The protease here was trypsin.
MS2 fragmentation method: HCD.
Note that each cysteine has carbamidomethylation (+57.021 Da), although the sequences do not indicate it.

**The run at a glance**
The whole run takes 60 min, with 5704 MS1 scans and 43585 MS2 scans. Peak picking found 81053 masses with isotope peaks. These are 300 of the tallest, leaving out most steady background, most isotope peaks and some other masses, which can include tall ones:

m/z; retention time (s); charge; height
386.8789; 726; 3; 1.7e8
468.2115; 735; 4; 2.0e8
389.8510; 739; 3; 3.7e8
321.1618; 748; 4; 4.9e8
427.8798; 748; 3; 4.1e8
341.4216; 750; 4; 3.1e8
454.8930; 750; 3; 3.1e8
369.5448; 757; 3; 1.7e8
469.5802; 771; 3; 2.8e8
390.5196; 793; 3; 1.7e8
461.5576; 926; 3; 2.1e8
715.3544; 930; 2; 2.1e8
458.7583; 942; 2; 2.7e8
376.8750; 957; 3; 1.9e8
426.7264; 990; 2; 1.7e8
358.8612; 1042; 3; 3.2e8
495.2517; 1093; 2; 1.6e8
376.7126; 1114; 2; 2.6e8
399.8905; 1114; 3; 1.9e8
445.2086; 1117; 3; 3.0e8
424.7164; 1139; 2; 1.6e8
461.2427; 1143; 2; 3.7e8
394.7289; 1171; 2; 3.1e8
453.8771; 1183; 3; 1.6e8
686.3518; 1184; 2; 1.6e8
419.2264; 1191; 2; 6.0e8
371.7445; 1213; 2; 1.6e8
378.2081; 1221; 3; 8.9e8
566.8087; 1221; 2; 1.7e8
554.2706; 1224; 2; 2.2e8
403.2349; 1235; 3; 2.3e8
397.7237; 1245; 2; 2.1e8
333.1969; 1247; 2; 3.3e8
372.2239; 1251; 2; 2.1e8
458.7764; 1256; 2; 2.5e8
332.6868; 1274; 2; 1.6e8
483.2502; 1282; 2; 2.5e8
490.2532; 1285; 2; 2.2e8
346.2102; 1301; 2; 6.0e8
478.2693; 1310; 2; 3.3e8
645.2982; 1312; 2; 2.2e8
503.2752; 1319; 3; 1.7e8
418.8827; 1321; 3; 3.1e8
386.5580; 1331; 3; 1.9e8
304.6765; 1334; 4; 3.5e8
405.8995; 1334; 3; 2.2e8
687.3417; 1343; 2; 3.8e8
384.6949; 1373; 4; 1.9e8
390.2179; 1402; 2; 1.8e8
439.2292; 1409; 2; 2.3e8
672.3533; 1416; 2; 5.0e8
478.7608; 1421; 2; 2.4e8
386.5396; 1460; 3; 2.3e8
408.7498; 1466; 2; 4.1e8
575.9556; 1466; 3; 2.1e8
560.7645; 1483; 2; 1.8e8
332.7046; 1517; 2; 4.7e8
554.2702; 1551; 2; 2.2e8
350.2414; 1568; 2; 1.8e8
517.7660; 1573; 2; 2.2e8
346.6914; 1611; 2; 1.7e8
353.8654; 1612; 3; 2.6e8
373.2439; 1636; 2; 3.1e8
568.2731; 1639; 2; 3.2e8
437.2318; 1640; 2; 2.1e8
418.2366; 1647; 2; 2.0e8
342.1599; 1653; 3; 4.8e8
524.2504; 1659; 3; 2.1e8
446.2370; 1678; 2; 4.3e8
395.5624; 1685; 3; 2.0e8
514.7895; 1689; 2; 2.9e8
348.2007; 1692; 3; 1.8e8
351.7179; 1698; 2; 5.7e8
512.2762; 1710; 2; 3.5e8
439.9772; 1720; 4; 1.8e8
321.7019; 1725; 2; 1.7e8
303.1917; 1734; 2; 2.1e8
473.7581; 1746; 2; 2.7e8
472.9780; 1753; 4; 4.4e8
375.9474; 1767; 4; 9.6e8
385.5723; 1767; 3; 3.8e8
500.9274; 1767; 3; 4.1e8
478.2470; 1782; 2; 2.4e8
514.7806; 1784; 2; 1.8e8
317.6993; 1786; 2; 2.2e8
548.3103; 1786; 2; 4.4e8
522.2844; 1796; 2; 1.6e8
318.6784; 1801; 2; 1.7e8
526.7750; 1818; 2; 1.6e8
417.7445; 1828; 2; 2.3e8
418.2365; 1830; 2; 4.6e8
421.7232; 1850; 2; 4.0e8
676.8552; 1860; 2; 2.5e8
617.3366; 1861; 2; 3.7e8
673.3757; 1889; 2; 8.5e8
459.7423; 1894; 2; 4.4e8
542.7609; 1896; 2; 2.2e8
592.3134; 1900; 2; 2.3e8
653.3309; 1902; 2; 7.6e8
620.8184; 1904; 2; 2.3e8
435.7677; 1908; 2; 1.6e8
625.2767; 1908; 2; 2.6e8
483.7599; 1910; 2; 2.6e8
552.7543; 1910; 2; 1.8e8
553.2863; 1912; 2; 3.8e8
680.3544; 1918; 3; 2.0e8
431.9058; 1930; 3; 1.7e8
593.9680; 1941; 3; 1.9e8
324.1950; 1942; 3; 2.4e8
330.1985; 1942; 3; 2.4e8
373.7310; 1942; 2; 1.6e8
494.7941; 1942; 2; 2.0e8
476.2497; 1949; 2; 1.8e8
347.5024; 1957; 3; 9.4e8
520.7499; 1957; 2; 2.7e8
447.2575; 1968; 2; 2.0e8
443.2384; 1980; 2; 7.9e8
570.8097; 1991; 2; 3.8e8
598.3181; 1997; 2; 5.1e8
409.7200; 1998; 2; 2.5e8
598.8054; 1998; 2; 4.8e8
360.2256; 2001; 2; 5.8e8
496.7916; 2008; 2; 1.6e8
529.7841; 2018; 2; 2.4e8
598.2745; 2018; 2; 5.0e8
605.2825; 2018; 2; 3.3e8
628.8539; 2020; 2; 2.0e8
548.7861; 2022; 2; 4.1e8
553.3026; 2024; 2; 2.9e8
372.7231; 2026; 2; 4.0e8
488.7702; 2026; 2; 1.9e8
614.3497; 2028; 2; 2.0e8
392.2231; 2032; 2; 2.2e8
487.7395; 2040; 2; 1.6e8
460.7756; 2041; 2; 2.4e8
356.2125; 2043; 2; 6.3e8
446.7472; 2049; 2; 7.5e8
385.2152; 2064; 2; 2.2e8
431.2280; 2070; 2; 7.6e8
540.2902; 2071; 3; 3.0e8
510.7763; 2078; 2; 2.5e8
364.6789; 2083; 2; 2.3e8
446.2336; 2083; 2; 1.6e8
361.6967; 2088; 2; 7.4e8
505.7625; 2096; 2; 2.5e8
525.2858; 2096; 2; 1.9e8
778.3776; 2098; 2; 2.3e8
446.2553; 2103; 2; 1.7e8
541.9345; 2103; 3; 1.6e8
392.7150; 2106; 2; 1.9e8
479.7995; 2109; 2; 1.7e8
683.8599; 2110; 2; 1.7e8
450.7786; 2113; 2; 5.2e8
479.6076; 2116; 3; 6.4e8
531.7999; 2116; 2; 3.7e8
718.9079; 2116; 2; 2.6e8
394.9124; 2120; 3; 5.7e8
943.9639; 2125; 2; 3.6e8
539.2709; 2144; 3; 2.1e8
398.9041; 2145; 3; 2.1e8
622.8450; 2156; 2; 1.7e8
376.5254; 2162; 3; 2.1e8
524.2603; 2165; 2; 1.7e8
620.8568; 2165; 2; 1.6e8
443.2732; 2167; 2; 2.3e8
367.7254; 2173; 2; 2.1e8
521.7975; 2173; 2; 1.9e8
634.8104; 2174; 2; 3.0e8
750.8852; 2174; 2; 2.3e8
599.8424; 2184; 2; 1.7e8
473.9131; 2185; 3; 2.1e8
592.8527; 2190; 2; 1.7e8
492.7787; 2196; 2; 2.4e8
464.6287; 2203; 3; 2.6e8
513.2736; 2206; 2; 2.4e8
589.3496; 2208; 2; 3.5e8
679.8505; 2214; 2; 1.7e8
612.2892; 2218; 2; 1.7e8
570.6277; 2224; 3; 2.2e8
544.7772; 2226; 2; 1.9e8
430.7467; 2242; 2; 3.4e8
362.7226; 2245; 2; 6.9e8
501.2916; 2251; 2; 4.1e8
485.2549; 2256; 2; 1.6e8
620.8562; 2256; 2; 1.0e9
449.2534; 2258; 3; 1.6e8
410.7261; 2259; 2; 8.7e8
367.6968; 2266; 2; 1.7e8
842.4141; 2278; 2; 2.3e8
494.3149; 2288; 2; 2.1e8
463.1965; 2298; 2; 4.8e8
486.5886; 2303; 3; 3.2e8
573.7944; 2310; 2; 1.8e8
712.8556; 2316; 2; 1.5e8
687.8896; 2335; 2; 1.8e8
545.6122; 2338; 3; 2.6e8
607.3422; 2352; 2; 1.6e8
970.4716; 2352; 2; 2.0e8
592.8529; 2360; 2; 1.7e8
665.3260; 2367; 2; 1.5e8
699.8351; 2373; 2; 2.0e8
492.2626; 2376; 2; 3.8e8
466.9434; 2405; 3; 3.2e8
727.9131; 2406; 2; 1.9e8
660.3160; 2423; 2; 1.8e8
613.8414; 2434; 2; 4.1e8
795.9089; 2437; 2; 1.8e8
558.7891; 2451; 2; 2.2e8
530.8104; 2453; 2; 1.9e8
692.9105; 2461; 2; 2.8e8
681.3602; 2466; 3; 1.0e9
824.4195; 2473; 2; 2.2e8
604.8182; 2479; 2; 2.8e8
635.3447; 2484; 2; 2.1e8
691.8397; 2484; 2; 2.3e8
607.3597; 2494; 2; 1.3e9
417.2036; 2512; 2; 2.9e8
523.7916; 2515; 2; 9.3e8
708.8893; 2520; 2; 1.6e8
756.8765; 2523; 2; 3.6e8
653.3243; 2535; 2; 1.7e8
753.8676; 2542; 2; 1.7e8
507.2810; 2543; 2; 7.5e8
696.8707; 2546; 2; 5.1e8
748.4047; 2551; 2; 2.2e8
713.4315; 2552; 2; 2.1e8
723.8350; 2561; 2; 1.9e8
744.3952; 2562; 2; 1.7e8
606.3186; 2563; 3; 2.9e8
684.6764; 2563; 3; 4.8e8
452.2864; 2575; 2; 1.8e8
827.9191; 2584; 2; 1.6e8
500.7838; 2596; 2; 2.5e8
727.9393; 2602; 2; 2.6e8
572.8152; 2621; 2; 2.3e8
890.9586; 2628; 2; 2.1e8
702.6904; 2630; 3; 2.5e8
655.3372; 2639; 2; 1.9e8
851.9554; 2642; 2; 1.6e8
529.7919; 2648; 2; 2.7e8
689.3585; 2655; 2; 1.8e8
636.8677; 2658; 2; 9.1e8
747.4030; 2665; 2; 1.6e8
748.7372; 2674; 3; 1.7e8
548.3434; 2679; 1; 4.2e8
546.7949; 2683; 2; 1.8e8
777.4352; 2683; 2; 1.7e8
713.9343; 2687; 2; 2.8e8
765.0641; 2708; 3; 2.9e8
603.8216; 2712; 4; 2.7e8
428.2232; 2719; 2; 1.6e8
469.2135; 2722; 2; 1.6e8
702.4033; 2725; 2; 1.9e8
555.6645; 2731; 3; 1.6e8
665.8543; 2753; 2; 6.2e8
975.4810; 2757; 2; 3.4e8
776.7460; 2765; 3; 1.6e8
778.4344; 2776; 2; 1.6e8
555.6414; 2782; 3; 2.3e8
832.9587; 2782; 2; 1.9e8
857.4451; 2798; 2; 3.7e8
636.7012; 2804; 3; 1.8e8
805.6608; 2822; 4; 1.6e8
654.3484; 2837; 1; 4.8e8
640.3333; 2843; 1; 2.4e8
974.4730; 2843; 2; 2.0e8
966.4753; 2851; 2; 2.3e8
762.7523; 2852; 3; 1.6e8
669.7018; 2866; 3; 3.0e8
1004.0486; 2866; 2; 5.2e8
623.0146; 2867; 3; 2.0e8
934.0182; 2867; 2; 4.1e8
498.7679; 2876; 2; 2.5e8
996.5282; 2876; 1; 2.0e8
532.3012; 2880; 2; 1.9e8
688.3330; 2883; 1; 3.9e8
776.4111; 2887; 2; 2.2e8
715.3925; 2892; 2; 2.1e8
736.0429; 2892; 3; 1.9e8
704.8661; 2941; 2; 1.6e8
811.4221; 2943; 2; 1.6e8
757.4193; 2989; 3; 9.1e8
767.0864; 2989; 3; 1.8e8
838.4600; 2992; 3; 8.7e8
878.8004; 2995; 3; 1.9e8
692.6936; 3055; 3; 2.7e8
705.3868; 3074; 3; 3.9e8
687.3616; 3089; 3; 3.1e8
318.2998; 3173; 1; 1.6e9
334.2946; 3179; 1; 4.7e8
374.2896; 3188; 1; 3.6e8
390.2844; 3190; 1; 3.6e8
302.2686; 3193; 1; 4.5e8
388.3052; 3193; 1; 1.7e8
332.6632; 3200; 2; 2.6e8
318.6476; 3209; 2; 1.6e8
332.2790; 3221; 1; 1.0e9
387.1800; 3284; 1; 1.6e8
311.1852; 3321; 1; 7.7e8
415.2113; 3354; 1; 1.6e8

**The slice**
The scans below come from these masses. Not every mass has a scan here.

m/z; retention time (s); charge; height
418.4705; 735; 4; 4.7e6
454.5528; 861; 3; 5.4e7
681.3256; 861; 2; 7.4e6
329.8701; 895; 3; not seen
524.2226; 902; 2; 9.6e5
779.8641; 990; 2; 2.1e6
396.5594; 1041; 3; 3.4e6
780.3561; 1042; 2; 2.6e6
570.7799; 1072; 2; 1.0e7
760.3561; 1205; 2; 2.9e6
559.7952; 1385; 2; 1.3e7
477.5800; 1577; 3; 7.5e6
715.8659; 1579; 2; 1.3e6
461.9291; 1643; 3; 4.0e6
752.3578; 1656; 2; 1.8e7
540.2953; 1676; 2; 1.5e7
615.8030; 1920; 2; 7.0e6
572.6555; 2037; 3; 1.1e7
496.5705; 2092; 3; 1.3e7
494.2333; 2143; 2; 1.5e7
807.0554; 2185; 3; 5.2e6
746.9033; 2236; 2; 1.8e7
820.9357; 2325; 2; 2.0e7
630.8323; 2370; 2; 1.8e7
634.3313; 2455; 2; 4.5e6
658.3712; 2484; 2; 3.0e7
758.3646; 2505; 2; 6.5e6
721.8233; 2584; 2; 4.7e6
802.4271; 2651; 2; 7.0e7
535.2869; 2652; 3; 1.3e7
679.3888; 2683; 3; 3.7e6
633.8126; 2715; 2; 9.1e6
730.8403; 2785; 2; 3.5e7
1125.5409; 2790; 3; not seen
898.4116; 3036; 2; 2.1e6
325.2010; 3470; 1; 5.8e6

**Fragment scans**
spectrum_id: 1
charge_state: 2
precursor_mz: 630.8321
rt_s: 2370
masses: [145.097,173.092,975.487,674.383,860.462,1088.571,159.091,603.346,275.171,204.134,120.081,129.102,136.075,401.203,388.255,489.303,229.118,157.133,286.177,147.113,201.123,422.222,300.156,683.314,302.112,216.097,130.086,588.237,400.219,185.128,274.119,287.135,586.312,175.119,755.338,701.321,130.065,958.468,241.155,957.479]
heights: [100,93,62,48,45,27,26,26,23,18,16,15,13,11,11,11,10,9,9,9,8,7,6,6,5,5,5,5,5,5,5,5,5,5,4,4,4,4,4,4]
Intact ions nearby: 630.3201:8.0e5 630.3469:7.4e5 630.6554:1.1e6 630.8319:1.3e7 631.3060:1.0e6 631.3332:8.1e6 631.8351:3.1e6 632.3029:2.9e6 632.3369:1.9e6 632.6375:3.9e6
Peak assignments:
- 147.113: y1 +K
- 204.134: y2 +G
- 275.171: y3 +A
- 388.255: y4 +L
- 489.303: y5 +T
- 603.346: y6 +N
- 674.383: y7 +A
- 860.462: y8 +W
- 975.487: y9 +D
- 1088.571: y10 +L
- 173.092: b2 +TA
- 286.177: b3 +L
- 401.203: b4 +D
- 129.102: y1-H2O
- 130.086: y1-NH3
- 422.222: y8-NH3²⁺
- 957.479: y9-H2O
- 958.468: y9-NH3
- 755.338: b7-NH3
- 145.097: a2
- 157.133: internal AL-CO
- 185.128: internal AL
- 201.123: internal LD-CO
- 216.097: internal NT
- 229.118: internal LD
- 274.119: internal DW-CO
- 287.135: internal ANT
- 300.156: internal ALD
- 302.112: internal DW
- 400.219: internal ANTL
- 159.091: immonium W
Possible identities:
1. TALDWANTLAGK - 0.99

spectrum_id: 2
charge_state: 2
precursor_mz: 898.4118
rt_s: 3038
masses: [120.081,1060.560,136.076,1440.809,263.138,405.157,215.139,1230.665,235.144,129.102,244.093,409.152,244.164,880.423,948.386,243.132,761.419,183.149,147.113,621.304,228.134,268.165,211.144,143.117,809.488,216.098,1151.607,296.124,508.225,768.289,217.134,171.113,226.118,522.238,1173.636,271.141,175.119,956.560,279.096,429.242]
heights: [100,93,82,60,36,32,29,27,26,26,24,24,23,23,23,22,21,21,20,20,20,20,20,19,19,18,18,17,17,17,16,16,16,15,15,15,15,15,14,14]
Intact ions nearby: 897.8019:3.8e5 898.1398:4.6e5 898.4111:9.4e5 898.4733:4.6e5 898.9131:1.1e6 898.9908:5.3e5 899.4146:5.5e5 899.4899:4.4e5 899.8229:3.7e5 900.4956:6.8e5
Peak assignments:
- 296.124: y2 +NY
- 948.386: y7
- 263.138: b2 +VY
- 508.225: b4 +MN
- 621.304: b5 +I
- 279.096: y2-NH3
- 235.144: a2
- 405.157: internal PFC
- 409.152: internal YMN
- 522.238: internal YMNI
- 120.081: immonium F
- 136.076: immonium Y
Possible identities:
1. VYMNILNPFCFTNY - 0.85

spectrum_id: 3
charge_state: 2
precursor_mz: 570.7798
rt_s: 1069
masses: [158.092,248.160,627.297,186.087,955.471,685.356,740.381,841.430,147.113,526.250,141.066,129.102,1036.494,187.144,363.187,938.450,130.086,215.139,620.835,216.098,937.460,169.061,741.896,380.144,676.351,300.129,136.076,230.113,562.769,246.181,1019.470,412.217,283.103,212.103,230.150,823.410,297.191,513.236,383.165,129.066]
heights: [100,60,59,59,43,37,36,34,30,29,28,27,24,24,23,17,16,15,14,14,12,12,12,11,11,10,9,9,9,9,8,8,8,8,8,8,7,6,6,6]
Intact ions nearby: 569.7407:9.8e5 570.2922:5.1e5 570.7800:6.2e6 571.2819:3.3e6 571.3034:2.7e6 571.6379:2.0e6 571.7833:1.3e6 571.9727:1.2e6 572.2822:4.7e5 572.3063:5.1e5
Peak assignments:
- 147.113: y1 +K
- 248.160: y2 +T
- 363.187: y3 +D
- 526.250: y4 +Y
- 627.297: y5 +T
- 740.381: y6 +L
- 841.430: y7 +T
- 955.471: y8 +N
- 186.087: b2 +NA
- 300.129: b3 +N
- 129.102: y1-H2O
- 130.086: y1-NH3
- 230.150: y2-H2O
- 412.217: y7-H2O²⁺
- 937.460: y8-H2O
- 938.450: y8-NH3
- 169.061: b2-NH3
- 283.103: b3-NH3
- 383.165: b4-H2O
- 158.092: a2
- 187.144: internal TL-CO
- 215.139: internal TL
- 216.098: internal NT
- 380.144: internal TYD
- 136.076: immonium Y
Possible identities:
1. NANTLTYDTK - 0.99

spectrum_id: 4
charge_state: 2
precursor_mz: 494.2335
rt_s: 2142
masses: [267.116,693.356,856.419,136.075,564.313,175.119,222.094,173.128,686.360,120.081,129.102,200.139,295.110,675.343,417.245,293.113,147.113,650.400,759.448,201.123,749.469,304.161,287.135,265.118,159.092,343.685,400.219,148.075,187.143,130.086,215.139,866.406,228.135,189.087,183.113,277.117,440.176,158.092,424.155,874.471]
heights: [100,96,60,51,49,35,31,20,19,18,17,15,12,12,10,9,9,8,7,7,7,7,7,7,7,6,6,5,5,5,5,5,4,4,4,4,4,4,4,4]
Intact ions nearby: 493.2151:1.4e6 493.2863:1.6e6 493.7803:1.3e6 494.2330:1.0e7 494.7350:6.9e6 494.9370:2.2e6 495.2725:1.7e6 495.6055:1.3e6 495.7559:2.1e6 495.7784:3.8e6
Peak assignments: none made
Possible identities: no reliable match

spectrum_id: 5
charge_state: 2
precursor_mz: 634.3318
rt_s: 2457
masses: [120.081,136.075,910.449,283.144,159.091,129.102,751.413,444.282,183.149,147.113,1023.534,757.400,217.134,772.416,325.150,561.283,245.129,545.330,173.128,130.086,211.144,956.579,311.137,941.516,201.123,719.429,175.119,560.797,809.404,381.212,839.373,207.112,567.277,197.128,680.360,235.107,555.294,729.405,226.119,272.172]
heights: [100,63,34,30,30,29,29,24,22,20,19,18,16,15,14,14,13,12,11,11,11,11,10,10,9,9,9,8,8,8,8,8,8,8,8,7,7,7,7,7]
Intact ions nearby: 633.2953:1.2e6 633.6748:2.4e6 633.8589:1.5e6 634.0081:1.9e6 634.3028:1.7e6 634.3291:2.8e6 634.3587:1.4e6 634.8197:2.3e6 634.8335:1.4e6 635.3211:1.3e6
Peak assignments:
- 147.113: y1 +K
- 381.212: y3 +YA
- 567.277: y5 +AD
- 680.360: y6 +I
- 809.404: y7 +E
- 910.449: y8 +T
- 1023.534: y9 +L
- 560.797: y10²⁺ +P
- 245.129: b2 +FP
- 772.416: b7
- 129.102: y1-H2O
- 130.086: y1-NH3
- 201.123: y2-NH3
- 217.134: a2
- 183.149: internal PL-CO
- 207.112: internal YA-CO
- 211.144: internal PL
- 235.107: internal YA
- 120.081: immonium F
- 136.075: immonium Y
Possible identities:
1. FPLTEIADYAK - 0.99

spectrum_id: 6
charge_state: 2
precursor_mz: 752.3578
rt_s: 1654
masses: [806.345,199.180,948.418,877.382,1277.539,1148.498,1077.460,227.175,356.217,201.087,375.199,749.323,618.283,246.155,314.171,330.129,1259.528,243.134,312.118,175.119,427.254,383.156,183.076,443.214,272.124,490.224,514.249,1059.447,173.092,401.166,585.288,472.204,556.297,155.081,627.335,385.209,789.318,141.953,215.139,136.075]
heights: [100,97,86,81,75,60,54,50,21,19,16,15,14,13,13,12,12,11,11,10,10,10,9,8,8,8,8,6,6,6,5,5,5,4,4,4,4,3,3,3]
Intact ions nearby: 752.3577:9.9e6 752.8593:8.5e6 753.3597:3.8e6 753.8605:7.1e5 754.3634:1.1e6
Peak assignments:
- 175.119: y1 +R
- 246.155: y2 +A
- 375.199: y3 +E
- 490.224: y4 +D
- 618.283: y5 +Q
- 749.323: y6 +M
- 806.345: y7 +G
- 877.382: y8 +A
- 948.418: y9 +A
- 1077.460: y10 +E
- 1148.498: y11 +A
- 1277.539: y12 +E
- 227.175: b2 +LI
- 356.217: b3 +E
- 427.254: b4 +A
- 556.297: b5 +E
- 627.335: b6 +A
- 789.318: y7-NH3
- 1059.447: y10-H2O
- 1259.528: y12-H2O
- 199.180: a2
- 173.092: internal EA-CO
- 183.076: internal EA-H2O
- 201.087: internal EA
- 215.139: internal IE-CO
- 243.134: internal IE
- 272.124: internal AEA
- 312.118: internal EAE-H2O
- 314.171: internal IEA
- 330.129: internal EAE
- 401.166: internal EAEA
- 443.214: internal IEAE
Possible identities:
1. LIEAEAAGMQDEAR - 0.99

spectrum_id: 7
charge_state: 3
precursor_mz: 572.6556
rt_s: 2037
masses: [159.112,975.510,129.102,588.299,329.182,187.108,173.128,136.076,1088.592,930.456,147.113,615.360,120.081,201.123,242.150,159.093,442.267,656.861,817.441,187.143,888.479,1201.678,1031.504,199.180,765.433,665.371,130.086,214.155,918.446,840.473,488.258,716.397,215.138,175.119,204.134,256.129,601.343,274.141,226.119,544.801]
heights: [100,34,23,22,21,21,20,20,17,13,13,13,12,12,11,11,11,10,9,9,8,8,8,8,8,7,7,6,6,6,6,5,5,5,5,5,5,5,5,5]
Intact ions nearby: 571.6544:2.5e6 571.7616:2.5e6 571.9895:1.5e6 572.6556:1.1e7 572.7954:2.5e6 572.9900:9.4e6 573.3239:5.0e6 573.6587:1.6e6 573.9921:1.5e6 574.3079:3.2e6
Peak assignments:
- 147.113: y1 +K
- 204.134: y2 +G
- 588.299: y6
- 716.397: y7 +K
- 817.441: y8 +T
- 888.479: y9 +A
- 975.510: y10 +S
- 488.258: y10²⁺
- 1088.592: y11 +I
- 544.801: y11²⁺
- 1201.678: y12 +L
- 601.343: y12²⁺
- 665.371: y13²⁺ +Q
- 765.433: y15²⁺ +SL
- 187.108: b2 +SV
- 274.141: b3 +S
- 129.102: y1-H2O
- 130.086: y1-NH3
- 656.861: y13-NH3²⁺
- 256.129: b3-H2O
- 159.112: a2
- 173.128: internal SL-CO
- 201.123: internal SL
- 214.155: internal LQ-CO
- 242.150: internal LQ
- 329.182: internal SLQ
- 442.267: internal SLQL
Possible identities:
1. SVSLQLISATKPDATGK - 0.99

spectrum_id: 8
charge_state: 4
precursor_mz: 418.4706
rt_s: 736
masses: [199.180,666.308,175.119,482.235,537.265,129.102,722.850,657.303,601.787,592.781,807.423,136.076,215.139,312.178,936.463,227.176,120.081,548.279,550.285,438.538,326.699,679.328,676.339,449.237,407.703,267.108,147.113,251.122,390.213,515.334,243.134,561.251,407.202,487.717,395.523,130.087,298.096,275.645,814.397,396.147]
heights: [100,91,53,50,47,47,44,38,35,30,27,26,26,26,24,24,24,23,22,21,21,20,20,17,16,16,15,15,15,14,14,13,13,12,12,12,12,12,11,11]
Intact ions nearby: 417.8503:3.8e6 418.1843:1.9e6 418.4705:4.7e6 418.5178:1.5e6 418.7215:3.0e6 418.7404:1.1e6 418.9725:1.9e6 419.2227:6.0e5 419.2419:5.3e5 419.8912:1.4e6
Peak assignments:
- 175.119: y1 +R
- 312.178: y2 +H
- 449.237: y3 +H
- 550.285: y4 +T
- 275.645: y4²⁺
- 679.328: y5 +E
- 807.423: y6 +K
- 936.463: y7 +E
- 537.265: y8²⁺ +H
- 601.787: y9²⁺ +E
- 666.308: y10²⁺ +E
- 722.850: y11²⁺ +L
- 482.235: y11³⁺
- 227.176: b2 +IL
- 592.781: y9-H2O²⁺
- 657.303: y10-H2O²⁺
- 199.180: a2
- 215.139: internal LE-CO
- 243.134: internal LE
- 267.108: internal EH
Possible identities:
1. ILLEEHEKETHHR - 0.99

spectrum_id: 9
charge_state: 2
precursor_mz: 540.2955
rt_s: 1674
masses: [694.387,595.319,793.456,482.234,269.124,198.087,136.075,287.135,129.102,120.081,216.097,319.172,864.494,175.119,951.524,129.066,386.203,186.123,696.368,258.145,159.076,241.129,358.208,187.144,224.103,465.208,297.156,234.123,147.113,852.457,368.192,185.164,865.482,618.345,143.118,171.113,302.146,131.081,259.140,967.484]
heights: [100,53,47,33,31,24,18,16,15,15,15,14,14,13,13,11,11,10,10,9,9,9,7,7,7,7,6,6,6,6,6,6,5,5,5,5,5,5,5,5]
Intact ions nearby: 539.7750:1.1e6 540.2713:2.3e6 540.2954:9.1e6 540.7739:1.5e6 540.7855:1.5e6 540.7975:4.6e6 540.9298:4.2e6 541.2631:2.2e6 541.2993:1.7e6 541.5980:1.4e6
Peak assignments:
- 175.119: y1 +R
- 319.172: y3 +GS
- 482.234: y4 +Y
- 595.319: y5 +L
- 694.387: y6 +V
- 793.456: y7 +V
- 864.494: y8 +A
- 951.524: y9 +S
- 129.066: b2 +GA
- 216.097: b3 +S
- 287.135: b4 +A
- 386.203: b5 +V
- 302.146: y3-NH3
- 465.208: y4-NH3
- 198.087: b3-H2O
- 269.124: b4-H2O
- 368.192: b5-H2O
- 259.140: a4
- 358.208: a5
- 131.081: internal AS-CO
- 143.118: internal AV-CO
- 159.076: internal AS
- 171.113: internal AV
- 258.145: internal SAV
- 136.075: immonium Y
Possible identities:
1. GASAVVLYGSR - 0.99

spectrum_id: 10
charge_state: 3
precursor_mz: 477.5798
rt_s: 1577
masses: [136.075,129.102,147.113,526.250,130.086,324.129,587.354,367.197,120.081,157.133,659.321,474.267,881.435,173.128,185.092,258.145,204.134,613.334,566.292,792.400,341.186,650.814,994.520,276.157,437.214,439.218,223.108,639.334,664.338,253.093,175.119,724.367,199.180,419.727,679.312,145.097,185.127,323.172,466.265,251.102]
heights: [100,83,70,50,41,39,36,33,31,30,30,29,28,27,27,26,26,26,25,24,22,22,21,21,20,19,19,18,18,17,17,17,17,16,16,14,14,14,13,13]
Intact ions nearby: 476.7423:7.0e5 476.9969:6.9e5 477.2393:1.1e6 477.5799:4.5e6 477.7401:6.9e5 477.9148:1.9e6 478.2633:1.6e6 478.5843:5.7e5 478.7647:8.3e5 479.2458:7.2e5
Peak assignments:
- 147.113: y1 +K
- 276.157: y2 +E
- 439.218: y3 +Y
- 526.250: y4 +S
- 639.334: y5 +L
- 881.435: y7 +NQ
- 994.520: y8 +L
- 566.292: y9²⁺ +H
- 659.321: y11²⁺ +AD
- 185.127: b2 +IA
- 437.214: b4 +DH
- 664.338: b6 +LN
- 792.400: b7 +Q
- 129.102: y1-H2O
- 130.086: y1-NH3
- 258.145: y2-H2O
- 650.814: y11-NH3²⁺
- 157.133: a2
- 223.108: internal SY-CO
- 251.102: internal SY
- 253.093: internal DH
- 324.129: internal ADH
- 136.075: immonium Y
Possible identities:
1. IADHLNQLSYEK - 0.99

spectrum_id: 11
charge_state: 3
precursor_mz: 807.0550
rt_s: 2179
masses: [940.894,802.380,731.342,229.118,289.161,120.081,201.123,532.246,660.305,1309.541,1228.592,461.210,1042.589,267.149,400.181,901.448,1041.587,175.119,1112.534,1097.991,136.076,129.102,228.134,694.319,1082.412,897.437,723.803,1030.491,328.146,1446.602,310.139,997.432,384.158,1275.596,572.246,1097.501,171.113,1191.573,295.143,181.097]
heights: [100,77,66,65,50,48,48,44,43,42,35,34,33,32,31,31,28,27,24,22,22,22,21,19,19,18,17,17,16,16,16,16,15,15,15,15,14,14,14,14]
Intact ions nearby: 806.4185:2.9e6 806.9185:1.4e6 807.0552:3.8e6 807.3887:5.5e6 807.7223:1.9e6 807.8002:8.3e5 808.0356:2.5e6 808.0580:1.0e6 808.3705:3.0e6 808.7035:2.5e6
Peak assignments:
- 175.119: y1 +R
- 289.161: y2 +N
- 461.210: y4 +GD
- 532.246: y5 +A
- 660.305: y6 +Q
- 731.342: y7 +A
- 802.380: y8 +A
- 901.448: y9 +V
- 1030.491: y10 +E
- 1228.592: y12 +PT
- 295.143: b2 +FF
- 694.319: b6
- 1191.573: b11
- 267.149: a2
- 171.113: internal VA
- 201.123: internal EV-CO
- 229.118: internal EV
- 400.181: internal PSSQ
- 120.081: immonium F
Possible identities:
1. FFPSSQPIEGTPTEVAAQAGDNR - 0.99

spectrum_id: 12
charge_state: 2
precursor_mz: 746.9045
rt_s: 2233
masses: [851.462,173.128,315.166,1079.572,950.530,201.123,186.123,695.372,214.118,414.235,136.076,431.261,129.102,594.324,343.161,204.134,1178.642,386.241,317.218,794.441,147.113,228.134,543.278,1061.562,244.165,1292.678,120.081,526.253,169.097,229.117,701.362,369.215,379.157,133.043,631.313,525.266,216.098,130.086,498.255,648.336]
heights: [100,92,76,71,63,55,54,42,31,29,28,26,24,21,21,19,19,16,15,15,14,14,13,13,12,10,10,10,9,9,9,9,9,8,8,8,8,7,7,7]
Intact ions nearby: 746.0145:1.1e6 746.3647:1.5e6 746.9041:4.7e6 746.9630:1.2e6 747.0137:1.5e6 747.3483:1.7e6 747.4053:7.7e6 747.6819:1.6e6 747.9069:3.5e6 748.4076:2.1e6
Peak assignments:
- 147.113: y1 +K
- 204.134: y2 +G
- 317.218: y3 +L
- 431.261: y4 +N
- 594.324: y5 +Y
- 695.372: y6 +T
- 794.441: y7 +V
- 851.462: y8 +G
- 950.530: y9 +V
- 1079.572: y10 +E
- 1178.642: y11 +V
- 1292.678: y12 +N
- 201.123: b2 +SL
- 315.166: b3 +N
- 414.235: b4 +V
- 543.278: b5 +E
- 129.102: y1-H2O
- 130.086: y1-NH3
- 186.123: y2-H2O
- 1061.562: y10-H2O
- 525.266: b5-H2O
- 526.253: b5-NH3
- 173.128: a2
- 386.241: a4
- 214.118: internal NV
- 228.134: internal LN
- 229.117: internal VE
- 343.161: internal NVE
- 136.076: immonium Y
Possible identities:
1. SLNVEVGVTYNLGK - 0.99

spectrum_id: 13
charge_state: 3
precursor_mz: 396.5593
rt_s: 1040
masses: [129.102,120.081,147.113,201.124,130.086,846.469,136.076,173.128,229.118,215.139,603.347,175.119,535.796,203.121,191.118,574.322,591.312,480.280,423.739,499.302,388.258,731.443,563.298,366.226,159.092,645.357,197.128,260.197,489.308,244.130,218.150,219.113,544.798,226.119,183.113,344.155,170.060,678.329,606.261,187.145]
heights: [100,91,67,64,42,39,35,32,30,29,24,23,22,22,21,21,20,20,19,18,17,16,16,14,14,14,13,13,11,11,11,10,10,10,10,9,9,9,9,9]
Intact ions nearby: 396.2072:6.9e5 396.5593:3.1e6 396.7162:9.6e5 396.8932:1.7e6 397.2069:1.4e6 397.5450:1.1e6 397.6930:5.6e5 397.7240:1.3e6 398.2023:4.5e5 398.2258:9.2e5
Peak assignments:
- 147.113: y1 +K
- 260.197: y2 +I
- 388.258: y4 +GA
- 489.308: y5 +T
- 603.347: y6 +N
- 731.443: y7 +K
- 366.226: y7²⁺
- 846.469: y8 +D
- 423.739: y8²⁺
- 480.280: y9²⁺ +I
- 544.798: y10²⁺ +E
- 229.118: b2 +VE
- 129.102: y1-H2O
- 130.086: y1-NH3
- 535.796: y10-H2O²⁺
- 201.124: a2
- 244.130: internal DK
- 344.155: internal NTGA
Possible identities:
1. VEIDKNTGAIK - 0.99

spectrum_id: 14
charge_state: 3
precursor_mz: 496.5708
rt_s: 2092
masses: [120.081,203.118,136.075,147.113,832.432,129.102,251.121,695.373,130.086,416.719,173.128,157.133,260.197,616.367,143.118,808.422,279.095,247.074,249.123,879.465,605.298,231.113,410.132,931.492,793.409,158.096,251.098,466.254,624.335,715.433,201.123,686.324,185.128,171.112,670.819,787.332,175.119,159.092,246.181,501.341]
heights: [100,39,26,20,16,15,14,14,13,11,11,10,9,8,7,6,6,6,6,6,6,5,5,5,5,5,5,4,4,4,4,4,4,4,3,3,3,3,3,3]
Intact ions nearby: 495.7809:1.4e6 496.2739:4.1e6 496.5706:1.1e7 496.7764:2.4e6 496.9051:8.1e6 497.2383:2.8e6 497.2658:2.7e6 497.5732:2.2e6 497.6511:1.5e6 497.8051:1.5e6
Peak assignments:
- 147.113: y1 +K
- 260.197: y2 +L
- 624.335: y5 +NSY
- 695.373: y6 +A
- 832.432: y7 +H
- 416.719: y7²⁺
- 931.492: y8 +V
- 466.254: y8²⁺
- 605.298: y10²⁺ +DY
- 670.819: y11²⁺ +M
- 129.102: y1-H2O
- 130.086: y1-NH3
- 251.121: a2
- 247.074: internal MD
- 279.095: internal DY
- 120.081: immonium F
- 136.075: immonium Y
Possible identities:
1. FMDYVHANSYLK - 0.99

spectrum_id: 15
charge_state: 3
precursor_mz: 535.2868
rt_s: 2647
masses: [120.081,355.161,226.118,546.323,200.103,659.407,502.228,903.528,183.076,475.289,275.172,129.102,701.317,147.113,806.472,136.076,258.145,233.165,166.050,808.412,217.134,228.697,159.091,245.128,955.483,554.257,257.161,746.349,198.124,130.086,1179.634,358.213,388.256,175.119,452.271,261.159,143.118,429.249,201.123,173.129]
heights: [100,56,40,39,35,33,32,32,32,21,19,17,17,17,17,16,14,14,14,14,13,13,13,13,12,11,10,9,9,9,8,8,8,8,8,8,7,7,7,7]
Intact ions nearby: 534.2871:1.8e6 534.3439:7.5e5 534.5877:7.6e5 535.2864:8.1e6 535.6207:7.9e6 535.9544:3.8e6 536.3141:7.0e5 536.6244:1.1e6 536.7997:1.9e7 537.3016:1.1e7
Peak assignments:
- 147.113: y1 +K
- 275.172: y2 +Q
- 388.256: y3 +I
- 475.289: y4 +S
- 546.323: y5 +A
- 659.407: y6 +L
- 806.472: y7 +F
- 903.528: y8 +P
- 452.271: y8²⁺
- 1179.634: y10 +EF
- 200.103: b2 +AQ
- 554.257: b5 +PQE
- 701.317: b6 +F
- 129.102: y1-H2O
- 130.086: y1-NH3
- 257.161: y2-H2O
- 258.145: y2-NH3
- 183.076: b2-NH3
- 173.129: internal SI-CO
- 198.124: internal QP-CO
- 201.123: internal SI
- 217.134: internal FP-CO
- 226.118: internal QP
- 233.165: internal FL-CO
- 245.128: internal FP
- 261.159: internal FL
- 355.161: internal PQE
- 358.213: internal PFL
- 429.249: internal PFLA
- 502.228: internal PQEF
- 746.349: internal PQEFPF
- 120.081: immonium F
Possible identities:
1. AQPQEFPFLASIQK - 0.99

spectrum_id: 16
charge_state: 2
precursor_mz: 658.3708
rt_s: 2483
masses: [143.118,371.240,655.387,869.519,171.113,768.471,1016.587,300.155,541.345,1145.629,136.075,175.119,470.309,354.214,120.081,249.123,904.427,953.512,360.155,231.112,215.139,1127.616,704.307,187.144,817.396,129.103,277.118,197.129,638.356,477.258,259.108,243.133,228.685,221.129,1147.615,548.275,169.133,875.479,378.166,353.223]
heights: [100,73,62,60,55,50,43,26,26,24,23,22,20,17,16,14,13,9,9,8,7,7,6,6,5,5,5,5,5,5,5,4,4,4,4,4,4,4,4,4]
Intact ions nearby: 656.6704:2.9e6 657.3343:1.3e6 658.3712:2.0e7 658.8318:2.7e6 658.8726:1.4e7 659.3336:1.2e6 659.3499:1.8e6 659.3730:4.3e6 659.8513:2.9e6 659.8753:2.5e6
Peak assignments:
- 175.119: y1 +R
- 371.240: y3 +PV
- 470.309: y4 +V
- 541.345: y5 +A
- 655.387: y6 +N
- 768.471: y7 +L
- 869.519: y8 +T
- 1016.587: y9 +F
- 1145.629: y10 +E
- 171.113: b2 +GI
- 300.155: b3 +E
- 548.275: b5 +FT
- 354.214: y3-NH3
- 638.356: y6-NH3
- 1127.616: y10-H2O
- 143.118: a2
- 169.133: internal VP-CO
- 187.144: internal TL-CO
- 197.129: internal VP
- 215.139: internal TL
- 221.129: internal FT-CO
- 231.112: internal FT-H2O
- 243.133: internal IE
- 249.123: internal FT
- 259.108: internal EF-H2O
- 277.118: internal EF
- 360.155: internal EFT-H2O
- 378.166: internal EFT
- 120.081: immonium F
Possible identities:
1. GIEFTLNAVPVR - 0.99

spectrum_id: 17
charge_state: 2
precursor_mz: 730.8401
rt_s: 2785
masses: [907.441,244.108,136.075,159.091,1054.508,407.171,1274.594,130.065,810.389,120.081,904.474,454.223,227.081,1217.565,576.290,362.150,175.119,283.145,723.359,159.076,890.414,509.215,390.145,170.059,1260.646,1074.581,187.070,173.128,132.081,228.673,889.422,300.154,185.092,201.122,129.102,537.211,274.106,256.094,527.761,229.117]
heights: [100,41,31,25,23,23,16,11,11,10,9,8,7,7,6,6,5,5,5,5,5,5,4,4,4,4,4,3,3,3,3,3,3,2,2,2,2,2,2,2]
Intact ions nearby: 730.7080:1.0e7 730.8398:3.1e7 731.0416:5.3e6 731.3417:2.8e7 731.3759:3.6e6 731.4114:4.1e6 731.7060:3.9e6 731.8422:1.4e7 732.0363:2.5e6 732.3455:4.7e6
Peak assignments:
- 175.119: y1 +R
- 576.290: y5
- 723.359: y6 +F
- 810.389: y7 +S
- 907.441: y8 +P
- 454.223: y8²⁺
- 1054.508: y9 +F
- 527.761: y9²⁺
- 1217.565: y10 +Y
- 1274.594: y11 +G
- 244.108: b2 +WG
- 407.171: b3 +Y
- 890.414: y8-NH3
- 159.076: internal SA
- 185.092: internal PS
- 120.081: immonium F
- 136.075: immonium Y
- 159.091: immonium W
Possible identities:
1. WGYFPSFSAGWR - 0.95

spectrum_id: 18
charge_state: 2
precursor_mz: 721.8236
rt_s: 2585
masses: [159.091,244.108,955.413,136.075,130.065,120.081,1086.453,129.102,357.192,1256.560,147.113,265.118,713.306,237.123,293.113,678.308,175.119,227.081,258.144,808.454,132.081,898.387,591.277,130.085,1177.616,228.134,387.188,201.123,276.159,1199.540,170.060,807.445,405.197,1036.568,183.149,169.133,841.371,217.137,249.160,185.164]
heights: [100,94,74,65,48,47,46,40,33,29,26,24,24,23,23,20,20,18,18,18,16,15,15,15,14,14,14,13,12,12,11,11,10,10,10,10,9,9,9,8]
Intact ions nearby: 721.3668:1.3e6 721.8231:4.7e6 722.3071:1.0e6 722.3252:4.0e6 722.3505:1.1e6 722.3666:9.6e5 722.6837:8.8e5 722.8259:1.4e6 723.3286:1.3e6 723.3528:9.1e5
Peak assignments:
- 147.113: y1 +K
- 276.159: y2 +E
- 405.197: y3 +E
- 591.277: y4 +W
- 678.308: y5 +S
- 841.371: y6 +Y
- 898.387: y7 +G
- 955.413: y8 +G
- 1086.453: y9 +M
- 1199.540: y10 +L
- 1256.560: y11 +G
- 244.108: b2 +WG
- 357.192: b3 +L
- 129.102: y1-H2O
- 130.085: y1-NH3
- 258.144: y2-H2O
- 387.188: y3-H2O
- 713.306: precursor-NH3²⁺
- 136.075: immonium Y
- 159.091: immonium W
Possible identities:
1. WGLMGGYSWEEK - 0.99

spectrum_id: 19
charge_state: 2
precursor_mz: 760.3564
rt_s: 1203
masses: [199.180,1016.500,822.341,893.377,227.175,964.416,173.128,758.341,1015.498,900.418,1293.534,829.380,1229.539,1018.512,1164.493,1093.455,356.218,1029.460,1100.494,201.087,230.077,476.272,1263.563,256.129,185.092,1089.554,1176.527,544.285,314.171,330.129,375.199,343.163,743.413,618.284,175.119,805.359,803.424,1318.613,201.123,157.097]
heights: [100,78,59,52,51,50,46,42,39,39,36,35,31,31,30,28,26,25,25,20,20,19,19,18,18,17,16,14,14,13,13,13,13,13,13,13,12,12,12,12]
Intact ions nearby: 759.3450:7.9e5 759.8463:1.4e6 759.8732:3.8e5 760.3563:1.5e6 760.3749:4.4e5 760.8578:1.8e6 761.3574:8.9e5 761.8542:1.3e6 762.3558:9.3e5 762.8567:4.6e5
Against scan 6, the neutral mass is about 16.00 Da heavier. The peaks in common include that scan's b2, b3, y1, y3 and y5. Moved by the same mass: that scan's y7 to 822.341, y8 to 893.377, y9 to 964.416, y10 to 1093.455, y11 to 1164.493.
Peak assignments:
- 175.119: y1 +R
- 375.199: y3 +EA
- 618.284: y5 +QD
- 822.341: y7 +GM[Oxidation]
- 893.377: y8 +A
- 964.416: y9 +A
- 1093.455: y10 +E
- 1164.493: y11 +A
- 1293.534: y12 +E
- 227.175: b2 +LI
- 356.218: b3 +E
- 758.341: y7-CH4SO
- 829.380: y8-CH4SO
- 900.418: y9-CH4SO
- 1029.460: y10-CH4SO
- 1100.494: y11-CH4SO
- 1229.539: y12-CH4SO
- 199.180: a2
- 201.087: internal EA
- 314.171: internal IEA
- 330.129: internal EAE
- 343.163: internal AEAA
Possible identities:
1. LIEAEAAGM[Oxidation]QDEAR - 0.99

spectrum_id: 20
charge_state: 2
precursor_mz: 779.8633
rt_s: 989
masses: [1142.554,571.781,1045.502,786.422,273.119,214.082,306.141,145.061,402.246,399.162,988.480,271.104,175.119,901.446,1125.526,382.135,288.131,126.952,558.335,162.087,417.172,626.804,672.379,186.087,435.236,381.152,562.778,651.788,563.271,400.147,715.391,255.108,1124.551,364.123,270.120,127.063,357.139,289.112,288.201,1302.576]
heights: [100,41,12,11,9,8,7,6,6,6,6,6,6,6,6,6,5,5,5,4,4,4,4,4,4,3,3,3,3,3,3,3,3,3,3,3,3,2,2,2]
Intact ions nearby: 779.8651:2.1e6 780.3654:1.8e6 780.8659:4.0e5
Peak assignments:
- 175.119: y1 +R
- 288.201: y2 +I
- 402.246: y3 +N
- 558.335: y5 +GV
- 672.379: y6 +N
- 786.422: y7 +N
- 901.446: y8 +D
- 988.480: y9 +S
- 1045.502: y10 +G
- 1142.554: y11 +P
- 571.781: y11²⁺
- 145.061: b2 +GS
- 289.112: b4 +SG
- 417.172: b5 +Q
- 1124.551: y11-H2O
- 1125.526: y11-NH3
- 562.778: y11-H2O²⁺
- 563.271: y11-NH3²⁺
- 626.804: y12-H2O²⁺
- 214.082: b3-H2O
- 271.104: b4-H2O
- 399.162: b5-H2O
- 400.147: b5-NH3
- 186.087: internal GQ
- 255.108: internal SGQ-H2O
- 273.119: internal SGQ
- 357.139: internal PGSD
Possible identities:
1. GSSGQPGSDNNGVNIR - 0.99

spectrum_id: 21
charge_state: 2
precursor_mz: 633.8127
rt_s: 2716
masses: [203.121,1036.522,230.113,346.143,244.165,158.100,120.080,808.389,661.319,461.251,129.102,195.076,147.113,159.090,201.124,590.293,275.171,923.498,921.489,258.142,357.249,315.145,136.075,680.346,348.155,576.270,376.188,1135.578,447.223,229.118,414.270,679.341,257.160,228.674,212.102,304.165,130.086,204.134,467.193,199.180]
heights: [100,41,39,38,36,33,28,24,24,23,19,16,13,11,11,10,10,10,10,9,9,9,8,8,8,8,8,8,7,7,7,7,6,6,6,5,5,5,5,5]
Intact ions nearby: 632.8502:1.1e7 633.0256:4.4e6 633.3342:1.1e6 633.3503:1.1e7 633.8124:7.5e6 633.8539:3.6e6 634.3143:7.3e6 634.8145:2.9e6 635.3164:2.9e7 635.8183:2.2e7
Peak assignments:
- 147.113: y1 +K
- 275.171: y2 +Q
- 461.251: y3 +W
- 590.293: y4 +E
- 808.389: y6 +FA
- 921.489: y7 +L
- 1135.578: y9 +VD
- 346.143: b3 +MVD
- 129.102: y1-H2O
- 130.086: y1-NH3
- 257.160: y2-H2O
- 258.142: y2-NH3
- 203.121: a2
- 201.124: internal DL-CO
- 229.118: internal DL
- 315.145: internal WQ
- 348.155: internal FAE
- 376.188: internal DLF
- 447.223: internal DLFA
- 120.080: immonium F
- 159.090: immonium W
Possible identities:
1. MVDLFAEWQK - 0.99

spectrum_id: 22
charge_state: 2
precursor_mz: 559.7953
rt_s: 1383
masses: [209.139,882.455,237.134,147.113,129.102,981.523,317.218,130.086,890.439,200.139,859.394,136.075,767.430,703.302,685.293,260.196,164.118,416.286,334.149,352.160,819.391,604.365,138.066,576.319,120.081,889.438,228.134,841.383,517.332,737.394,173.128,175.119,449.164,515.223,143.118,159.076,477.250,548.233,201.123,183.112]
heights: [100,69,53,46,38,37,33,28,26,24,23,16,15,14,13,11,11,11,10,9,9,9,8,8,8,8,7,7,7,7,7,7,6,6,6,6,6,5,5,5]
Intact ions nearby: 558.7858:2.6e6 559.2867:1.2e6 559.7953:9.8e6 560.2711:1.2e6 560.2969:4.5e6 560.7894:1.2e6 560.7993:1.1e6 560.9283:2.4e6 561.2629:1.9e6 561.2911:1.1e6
Peak assignments:
- 147.113: y1 +K
- 260.196: y2 +L
- 317.218: y3 +G
- 416.286: y4 +V
- 517.332: y5 +T
- 604.365: y6 +S
- 767.430: y7 +Y
- 882.455: y8 +D
- 981.523: y9 +V
- 237.134: b2 +HV
- 352.160: b3 +D
- 515.223: b4 +Y
- 703.302: b6 +ST
- 859.394: b8 +VG
- 129.102: y1-H2O
- 130.086: y1-NH3
- 334.149: b3-H2O
- 685.293: b6-H2O
- 841.383: b8-H2O
- 209.139: a2
- 173.128: internal TV-CO
- 183.112: internal TV-H2O
- 201.123: internal TV
- 136.075: immonium Y
Possible identities:
1. HVDYSTVGLK - 0.99

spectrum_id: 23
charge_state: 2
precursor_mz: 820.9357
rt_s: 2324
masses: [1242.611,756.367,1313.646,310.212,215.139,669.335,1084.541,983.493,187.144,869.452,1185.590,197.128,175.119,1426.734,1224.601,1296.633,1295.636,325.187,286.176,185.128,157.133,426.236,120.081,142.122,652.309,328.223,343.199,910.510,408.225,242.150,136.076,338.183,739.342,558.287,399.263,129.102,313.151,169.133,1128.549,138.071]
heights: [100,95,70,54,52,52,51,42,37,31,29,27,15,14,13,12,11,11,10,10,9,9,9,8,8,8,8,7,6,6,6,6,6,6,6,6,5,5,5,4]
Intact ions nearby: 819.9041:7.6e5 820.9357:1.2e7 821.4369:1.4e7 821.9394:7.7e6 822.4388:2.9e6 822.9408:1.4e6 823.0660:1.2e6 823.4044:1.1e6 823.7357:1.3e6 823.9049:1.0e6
Peak assignments:
- 175.119: y1 +R
- 338.183: y2 +Y
- 669.335: y5 +PSF
- 756.367: y6 +S
- 869.452: y7 +I
- 983.493: y8 +N
- 1084.541: y9 +T
- 1185.590: y10 +T
- 1242.611: y11 +G
- 1313.646: y12 +A
- 1426.734: y13 +I
- 215.139: b2 +LT
- 328.223: b3 +I
- 399.263: b4 +A
- 652.309: y5-NH3
- 739.342: y6-NH3
- 1224.601: y11-H2O
- 1295.636: y12-H2O
- 197.128: b2-H2O
- 310.212: b3-H2O
- 187.144: a2
- 157.133: internal IA-CO
- 185.128: internal IA
- 242.150: internal IAG
- 286.176: internal TIA
- 343.199: internal TIAG
- 120.081: immonium F
- 136.076: immonium Y
- 1296.633: y12-H2O M+1
Possible identities:
1. LTIAGTTNISPSFYR - 0.99

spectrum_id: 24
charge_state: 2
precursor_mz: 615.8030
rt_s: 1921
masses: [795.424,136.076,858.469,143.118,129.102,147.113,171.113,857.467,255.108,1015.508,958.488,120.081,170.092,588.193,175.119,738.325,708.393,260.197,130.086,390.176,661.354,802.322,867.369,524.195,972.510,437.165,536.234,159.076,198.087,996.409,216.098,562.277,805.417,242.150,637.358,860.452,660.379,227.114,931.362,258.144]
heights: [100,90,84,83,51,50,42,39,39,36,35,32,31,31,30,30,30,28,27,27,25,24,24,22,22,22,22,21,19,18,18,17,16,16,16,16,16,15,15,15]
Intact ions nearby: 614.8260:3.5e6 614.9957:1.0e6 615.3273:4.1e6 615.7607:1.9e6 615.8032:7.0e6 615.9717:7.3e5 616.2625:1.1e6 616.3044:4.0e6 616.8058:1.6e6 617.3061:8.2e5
Peak assignments:
- 147.113: y1 +K
- 260.197: y2 +I
- 637.358: y5 +YDV
- 708.393: y6 +A
- 795.424: y7 +S
- 958.488: y8 +Y
- 1015.508: y9 +G
- 216.098: b3 +GGT
- 129.102: y1-H2O
- 130.086: y1-NH3
- 198.087: b3-H2O
- 255.108: b4-H2O
- 437.165: internal SAYD
- 136.076: immonium Y
Possible identities:
1. GGTGYSAYDVIK - 0.99

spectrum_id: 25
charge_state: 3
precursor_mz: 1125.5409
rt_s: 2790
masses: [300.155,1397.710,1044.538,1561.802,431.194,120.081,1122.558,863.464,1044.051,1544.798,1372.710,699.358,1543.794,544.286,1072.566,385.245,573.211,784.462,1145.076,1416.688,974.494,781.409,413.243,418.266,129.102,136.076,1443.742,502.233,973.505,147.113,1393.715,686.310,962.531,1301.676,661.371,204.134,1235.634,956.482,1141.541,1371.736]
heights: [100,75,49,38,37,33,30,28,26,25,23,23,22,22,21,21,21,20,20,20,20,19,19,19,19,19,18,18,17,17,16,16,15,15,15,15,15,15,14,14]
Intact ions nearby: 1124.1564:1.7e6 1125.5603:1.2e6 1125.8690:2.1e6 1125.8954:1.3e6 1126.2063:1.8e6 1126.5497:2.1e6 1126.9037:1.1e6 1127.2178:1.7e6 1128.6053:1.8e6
Peak assignments:
- 147.113: y1 +K
- 418.266: y4 +GLT
- 661.371: y6 +GW
- 863.464: y8 +TT
- 962.531: y9 +V
- 1122.558: y10 +C
- 1235.634: y11 +L
- 1393.715: y13 +GT
- 1561.802: y15 +PA
- 781.409: y15²⁺
- 129.102: y1-H2O
- 1543.794: y15-H2O
- 431.194: internal DFPA
- 573.211: internal PSASDD
- 120.081: immonium F
- 1544.798: y15-H2O M+1
Possible identities:
1. FSETVSAVCLPSASDDFPAGTLCVTTGWGLTK - 0.90

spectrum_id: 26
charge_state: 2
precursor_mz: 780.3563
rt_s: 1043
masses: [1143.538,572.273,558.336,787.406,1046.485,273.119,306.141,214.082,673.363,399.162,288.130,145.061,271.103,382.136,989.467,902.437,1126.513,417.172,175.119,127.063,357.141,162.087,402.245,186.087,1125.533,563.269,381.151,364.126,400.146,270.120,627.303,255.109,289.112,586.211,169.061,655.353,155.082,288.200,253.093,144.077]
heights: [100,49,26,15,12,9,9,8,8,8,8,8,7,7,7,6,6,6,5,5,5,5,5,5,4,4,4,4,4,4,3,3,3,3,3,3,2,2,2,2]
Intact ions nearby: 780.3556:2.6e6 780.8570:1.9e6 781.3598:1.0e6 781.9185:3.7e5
Compared with scan 20, this peptide measures about 0.99 Da heavier. The peaks in common include scan 20's b2, b4, b5, y1, y2, y3 and y5. Moved by the same mass: scan 20's y6 to 673.363, y7 to 787.406, y8 to 902.437, y9 to 989.467, y10 to 1046.485.
Peak assignments:
- 175.119: y1 +R
- 288.200: y2 +I
- 402.245: y3 +N
- 558.336: y5 +GV
- 673.363: y6 +N[Deamidated]
- 787.406: y7 +N
- 902.437: y8 +D
- 989.467: y9 +S
- 1046.485: y10 +G
- 1143.538: y11 +P
- 572.273: y11²⁺
- 145.061: b2 +GS
- 289.112: b4 +SG
- 417.172: b5 +Q
- 1125.533: y11-H2O
- 1126.513: y11-NH3
- 563.269: y11-H2O²⁺
- 214.082: b3-H2O
- 271.103: b4-H2O
- 399.162: b5-H2O
- 400.146: b5-NH3
- 155.082: internal PG
- 186.087: internal GQ
- 255.109: internal SGQ-H2O
- 273.119: internal SGQ
- 357.141: internal PGSD
- 586.211: internal PGSDNN[Deamidated]
Possible identities:
1. GSSGQPGSDNN[Deamidated]GVNIR - 0.98

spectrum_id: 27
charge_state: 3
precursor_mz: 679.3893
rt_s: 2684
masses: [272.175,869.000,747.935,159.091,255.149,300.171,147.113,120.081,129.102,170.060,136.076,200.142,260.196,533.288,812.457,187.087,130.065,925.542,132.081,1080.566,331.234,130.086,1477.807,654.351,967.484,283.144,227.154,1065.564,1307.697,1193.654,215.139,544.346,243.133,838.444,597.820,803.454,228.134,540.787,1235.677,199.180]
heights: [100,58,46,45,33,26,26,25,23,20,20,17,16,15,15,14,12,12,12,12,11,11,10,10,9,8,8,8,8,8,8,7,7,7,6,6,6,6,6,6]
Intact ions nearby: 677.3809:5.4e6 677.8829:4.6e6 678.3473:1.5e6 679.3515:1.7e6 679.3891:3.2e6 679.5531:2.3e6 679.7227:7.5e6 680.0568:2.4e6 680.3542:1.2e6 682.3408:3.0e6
Peak assignments:
- 147.113: y1 +K
- 260.196: y2 +I
- 331.234: y3 +A
- 544.346: y5 +NV
- 747.935: y14²⁺
- 812.457: y15²⁺ +E
- 869.000: y16²⁺ +L
- 925.542: y17²⁺ +I
- 300.171: b2 +WI
- 129.102: y1-H2O
- 130.086: y1-NH3
- 803.454: y15-H2O²⁺
- 272.175: a2
- 215.139: internal LE-CO
- 228.134: internal IN
- 243.133: internal LE
- 159.091: immonium W
Possible identities:
1. WILEPADRDAVLINVAIK - 0.90

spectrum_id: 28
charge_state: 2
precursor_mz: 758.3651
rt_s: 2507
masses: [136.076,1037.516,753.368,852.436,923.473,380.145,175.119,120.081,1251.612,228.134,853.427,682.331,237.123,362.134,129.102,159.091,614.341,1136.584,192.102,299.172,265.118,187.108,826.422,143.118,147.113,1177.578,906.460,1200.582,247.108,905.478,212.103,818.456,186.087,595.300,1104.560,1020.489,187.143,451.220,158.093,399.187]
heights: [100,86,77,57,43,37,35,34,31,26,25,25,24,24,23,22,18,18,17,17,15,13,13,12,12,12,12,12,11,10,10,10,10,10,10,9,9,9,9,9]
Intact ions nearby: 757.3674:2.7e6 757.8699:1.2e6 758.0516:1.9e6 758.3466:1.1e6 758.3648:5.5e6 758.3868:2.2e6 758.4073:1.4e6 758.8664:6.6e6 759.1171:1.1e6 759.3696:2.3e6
Peak assignments:
- 175.119: y1 +R
- 595.300: y4 +SFW
- 682.331: y5 +S
- 753.368: y6 +A
- 852.436: y7 +V
- 923.473: y8 +A
- 1037.516: y9 +N
- 1136.584: y10 +V
- 1251.612: y11 +D
- 265.118: b2 +YT
- 380.145: b3 +D
- 158.093: y1-NH3
- 1020.489: y9-NH3
- 247.108: b2-H2O
- 362.134: b3-H2O
- 237.123: a2
- 186.087: internal NA
- 120.081: immonium F
- 136.076: immonium Y
- 159.091: immonium W
Possible identities:
1. YTDVNAVASSFWR - 0.99

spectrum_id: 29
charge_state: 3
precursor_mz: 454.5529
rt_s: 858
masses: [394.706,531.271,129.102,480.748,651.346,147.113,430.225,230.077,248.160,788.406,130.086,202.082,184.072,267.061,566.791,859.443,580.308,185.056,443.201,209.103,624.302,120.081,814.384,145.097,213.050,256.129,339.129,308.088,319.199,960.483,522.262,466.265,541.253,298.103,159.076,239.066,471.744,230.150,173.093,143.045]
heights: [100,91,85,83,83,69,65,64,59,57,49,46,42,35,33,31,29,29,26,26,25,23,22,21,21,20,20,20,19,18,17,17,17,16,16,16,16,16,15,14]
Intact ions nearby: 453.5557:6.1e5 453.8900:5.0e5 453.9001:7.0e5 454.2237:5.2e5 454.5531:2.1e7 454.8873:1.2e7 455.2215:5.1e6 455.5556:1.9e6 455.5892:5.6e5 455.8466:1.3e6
Peak assignments:
- 147.113: y1 +K
- 248.160: y2 +T
- 319.199: y3 +A
- 466.265: y4 +F
- 580.308: y5 +N
- 651.346: y6 +A
- 788.406: y7 +H
- 394.706: y7²⁺
- 859.443: y8 +A
- 430.225: y8²⁺
- 960.483: y9 +T
- 480.748: y9²⁺
- 531.271: y10²⁺ +T
- 566.791: y11²⁺ +A
- 624.302: y12²⁺ +D
- 230.077: b2 +ND
- 129.102: y1-H2O
- 130.086: y1-NH3
- 230.150: y2-H2O
- 471.744: y9-H2O²⁺
- 522.262: y10-H2O²⁺
- 213.050: b2-NH3
- 202.082: a2
- 145.097: internal AT-CO
- 173.093: internal AT
- 209.103: internal AH
- 120.081: immonium F
Possible identities:
1. NDATTAHANFATK - 0.99

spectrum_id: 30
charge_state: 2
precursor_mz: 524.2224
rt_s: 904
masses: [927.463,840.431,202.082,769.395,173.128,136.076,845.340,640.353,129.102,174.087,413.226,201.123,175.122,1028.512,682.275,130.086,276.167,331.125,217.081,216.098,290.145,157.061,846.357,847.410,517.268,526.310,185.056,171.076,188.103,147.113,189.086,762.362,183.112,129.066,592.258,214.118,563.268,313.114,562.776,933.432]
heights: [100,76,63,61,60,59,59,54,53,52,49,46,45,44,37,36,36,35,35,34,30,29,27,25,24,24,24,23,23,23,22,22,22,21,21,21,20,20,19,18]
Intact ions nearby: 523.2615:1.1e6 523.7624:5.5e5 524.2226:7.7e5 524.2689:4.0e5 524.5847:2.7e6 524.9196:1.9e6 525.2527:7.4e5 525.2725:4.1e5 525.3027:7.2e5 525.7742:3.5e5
Peak assignments:
- 175.122: y1 +R
- 290.145: y2 +D
- 682.275: y5 +NYD
- 845.340: y6 +Y
- 136.076: immonium Y
Possible identities:
1. TTYNYDDR - 0.75

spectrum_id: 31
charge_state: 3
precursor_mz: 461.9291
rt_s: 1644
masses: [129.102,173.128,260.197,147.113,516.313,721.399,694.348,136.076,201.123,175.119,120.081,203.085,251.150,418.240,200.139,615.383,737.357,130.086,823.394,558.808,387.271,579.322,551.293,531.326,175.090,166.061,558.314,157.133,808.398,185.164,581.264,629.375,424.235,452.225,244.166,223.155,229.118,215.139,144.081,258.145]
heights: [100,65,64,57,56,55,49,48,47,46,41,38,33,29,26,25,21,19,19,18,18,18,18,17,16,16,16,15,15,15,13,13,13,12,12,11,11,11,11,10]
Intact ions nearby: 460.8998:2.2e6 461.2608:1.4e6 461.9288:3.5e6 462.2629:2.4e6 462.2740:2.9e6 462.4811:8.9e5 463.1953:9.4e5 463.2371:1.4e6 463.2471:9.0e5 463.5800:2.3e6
Peak assignments:
- 175.119: y1 +R
- 387.271: y3 +IV
- 516.313: y4 +E
- 615.383: y5 +V
- 424.235: y10³⁺
- 251.150: b2 +LH
- 558.314: y9-H2O²⁺
- 558.808: y9-NH3²⁺
- 223.155: a2
- 120.081: immonium F
Possible identities:
1. LHQFDKVEIVR - 0.99

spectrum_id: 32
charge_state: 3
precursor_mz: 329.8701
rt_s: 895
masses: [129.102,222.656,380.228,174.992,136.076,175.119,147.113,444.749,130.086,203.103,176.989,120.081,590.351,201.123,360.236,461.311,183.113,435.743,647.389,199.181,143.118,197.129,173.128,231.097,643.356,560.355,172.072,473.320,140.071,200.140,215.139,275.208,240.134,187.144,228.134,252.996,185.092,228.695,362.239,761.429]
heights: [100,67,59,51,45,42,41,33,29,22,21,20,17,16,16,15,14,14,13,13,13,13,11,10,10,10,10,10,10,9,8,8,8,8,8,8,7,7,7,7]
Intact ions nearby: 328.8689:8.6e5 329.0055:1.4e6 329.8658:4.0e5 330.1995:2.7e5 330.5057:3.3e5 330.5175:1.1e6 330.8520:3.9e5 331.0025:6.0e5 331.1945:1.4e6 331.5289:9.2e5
Peak assignments:
- 147.113: y1 +K
- 360.236: y3 +GR
- 473.320: y4 +I
- 560.355: y5 +S
- 647.389: y6 +S
- 761.429: y7 +N
- 129.102: y1-H2O
- 130.086: y1-NH3
- 199.181: a2
Possible identities:
1. LINSSIGRK - 0.99

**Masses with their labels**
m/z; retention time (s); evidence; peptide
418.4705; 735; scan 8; ILLEEHEKETHHR
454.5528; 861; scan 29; NDATTAHANFATK
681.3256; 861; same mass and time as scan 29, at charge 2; NDATTAHANFATK
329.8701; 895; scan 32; LINSSIGRK
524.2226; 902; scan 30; TTYNYDDR (uncertain)
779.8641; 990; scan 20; GSSGQPGSDNNGVNIR
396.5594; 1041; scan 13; VEIDKNTGAIK
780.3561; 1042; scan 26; GSSGQPGSDNN[Deamidated]GVNIR
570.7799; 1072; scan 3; NANTLTYDTK
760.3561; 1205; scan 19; LIEAEAAGM[Oxidation]QDEAR
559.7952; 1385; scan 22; HVDYSTVGLK
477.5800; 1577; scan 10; IADHLNQLSYEK
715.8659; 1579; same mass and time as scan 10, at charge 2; IADHLNQLSYEK
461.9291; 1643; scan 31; LHQFDKVEIVR
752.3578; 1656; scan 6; LIEAEAAGMQDEAR
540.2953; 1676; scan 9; GASAVVLYGSR
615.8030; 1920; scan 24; GGTGYSAYDVIK
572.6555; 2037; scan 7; SVSLQLISATKPDATGK
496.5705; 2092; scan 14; FMDYVHANSYLK
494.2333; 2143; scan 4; unknown
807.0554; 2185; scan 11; FFPSSQPIEGTPTEVAAQAGDNR
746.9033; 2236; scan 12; SLNVEVGVTYNLGK
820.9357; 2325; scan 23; LTIAGTTNISPSFYR
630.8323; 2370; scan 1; TALDWANTLAGK
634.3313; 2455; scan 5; FPLTEIADYAK
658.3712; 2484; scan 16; GIEFTLNAVPVR
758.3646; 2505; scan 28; YTDVNAVASSFWR
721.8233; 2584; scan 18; WGLMGGYSWEEK
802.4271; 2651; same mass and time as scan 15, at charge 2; AQPQEFPFLASIQK
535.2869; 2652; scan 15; AQPQEFPFLASIQK
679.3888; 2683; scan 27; WILEPADRDAVLINVAIK
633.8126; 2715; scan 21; MVDLFAEWQK
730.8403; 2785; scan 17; WGYFPSFSAGWR
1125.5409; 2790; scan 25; FSETVSAVCLPSASDDFPAGTLCVTTGWGLTK
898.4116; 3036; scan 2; VYMNILNPFCFTNY
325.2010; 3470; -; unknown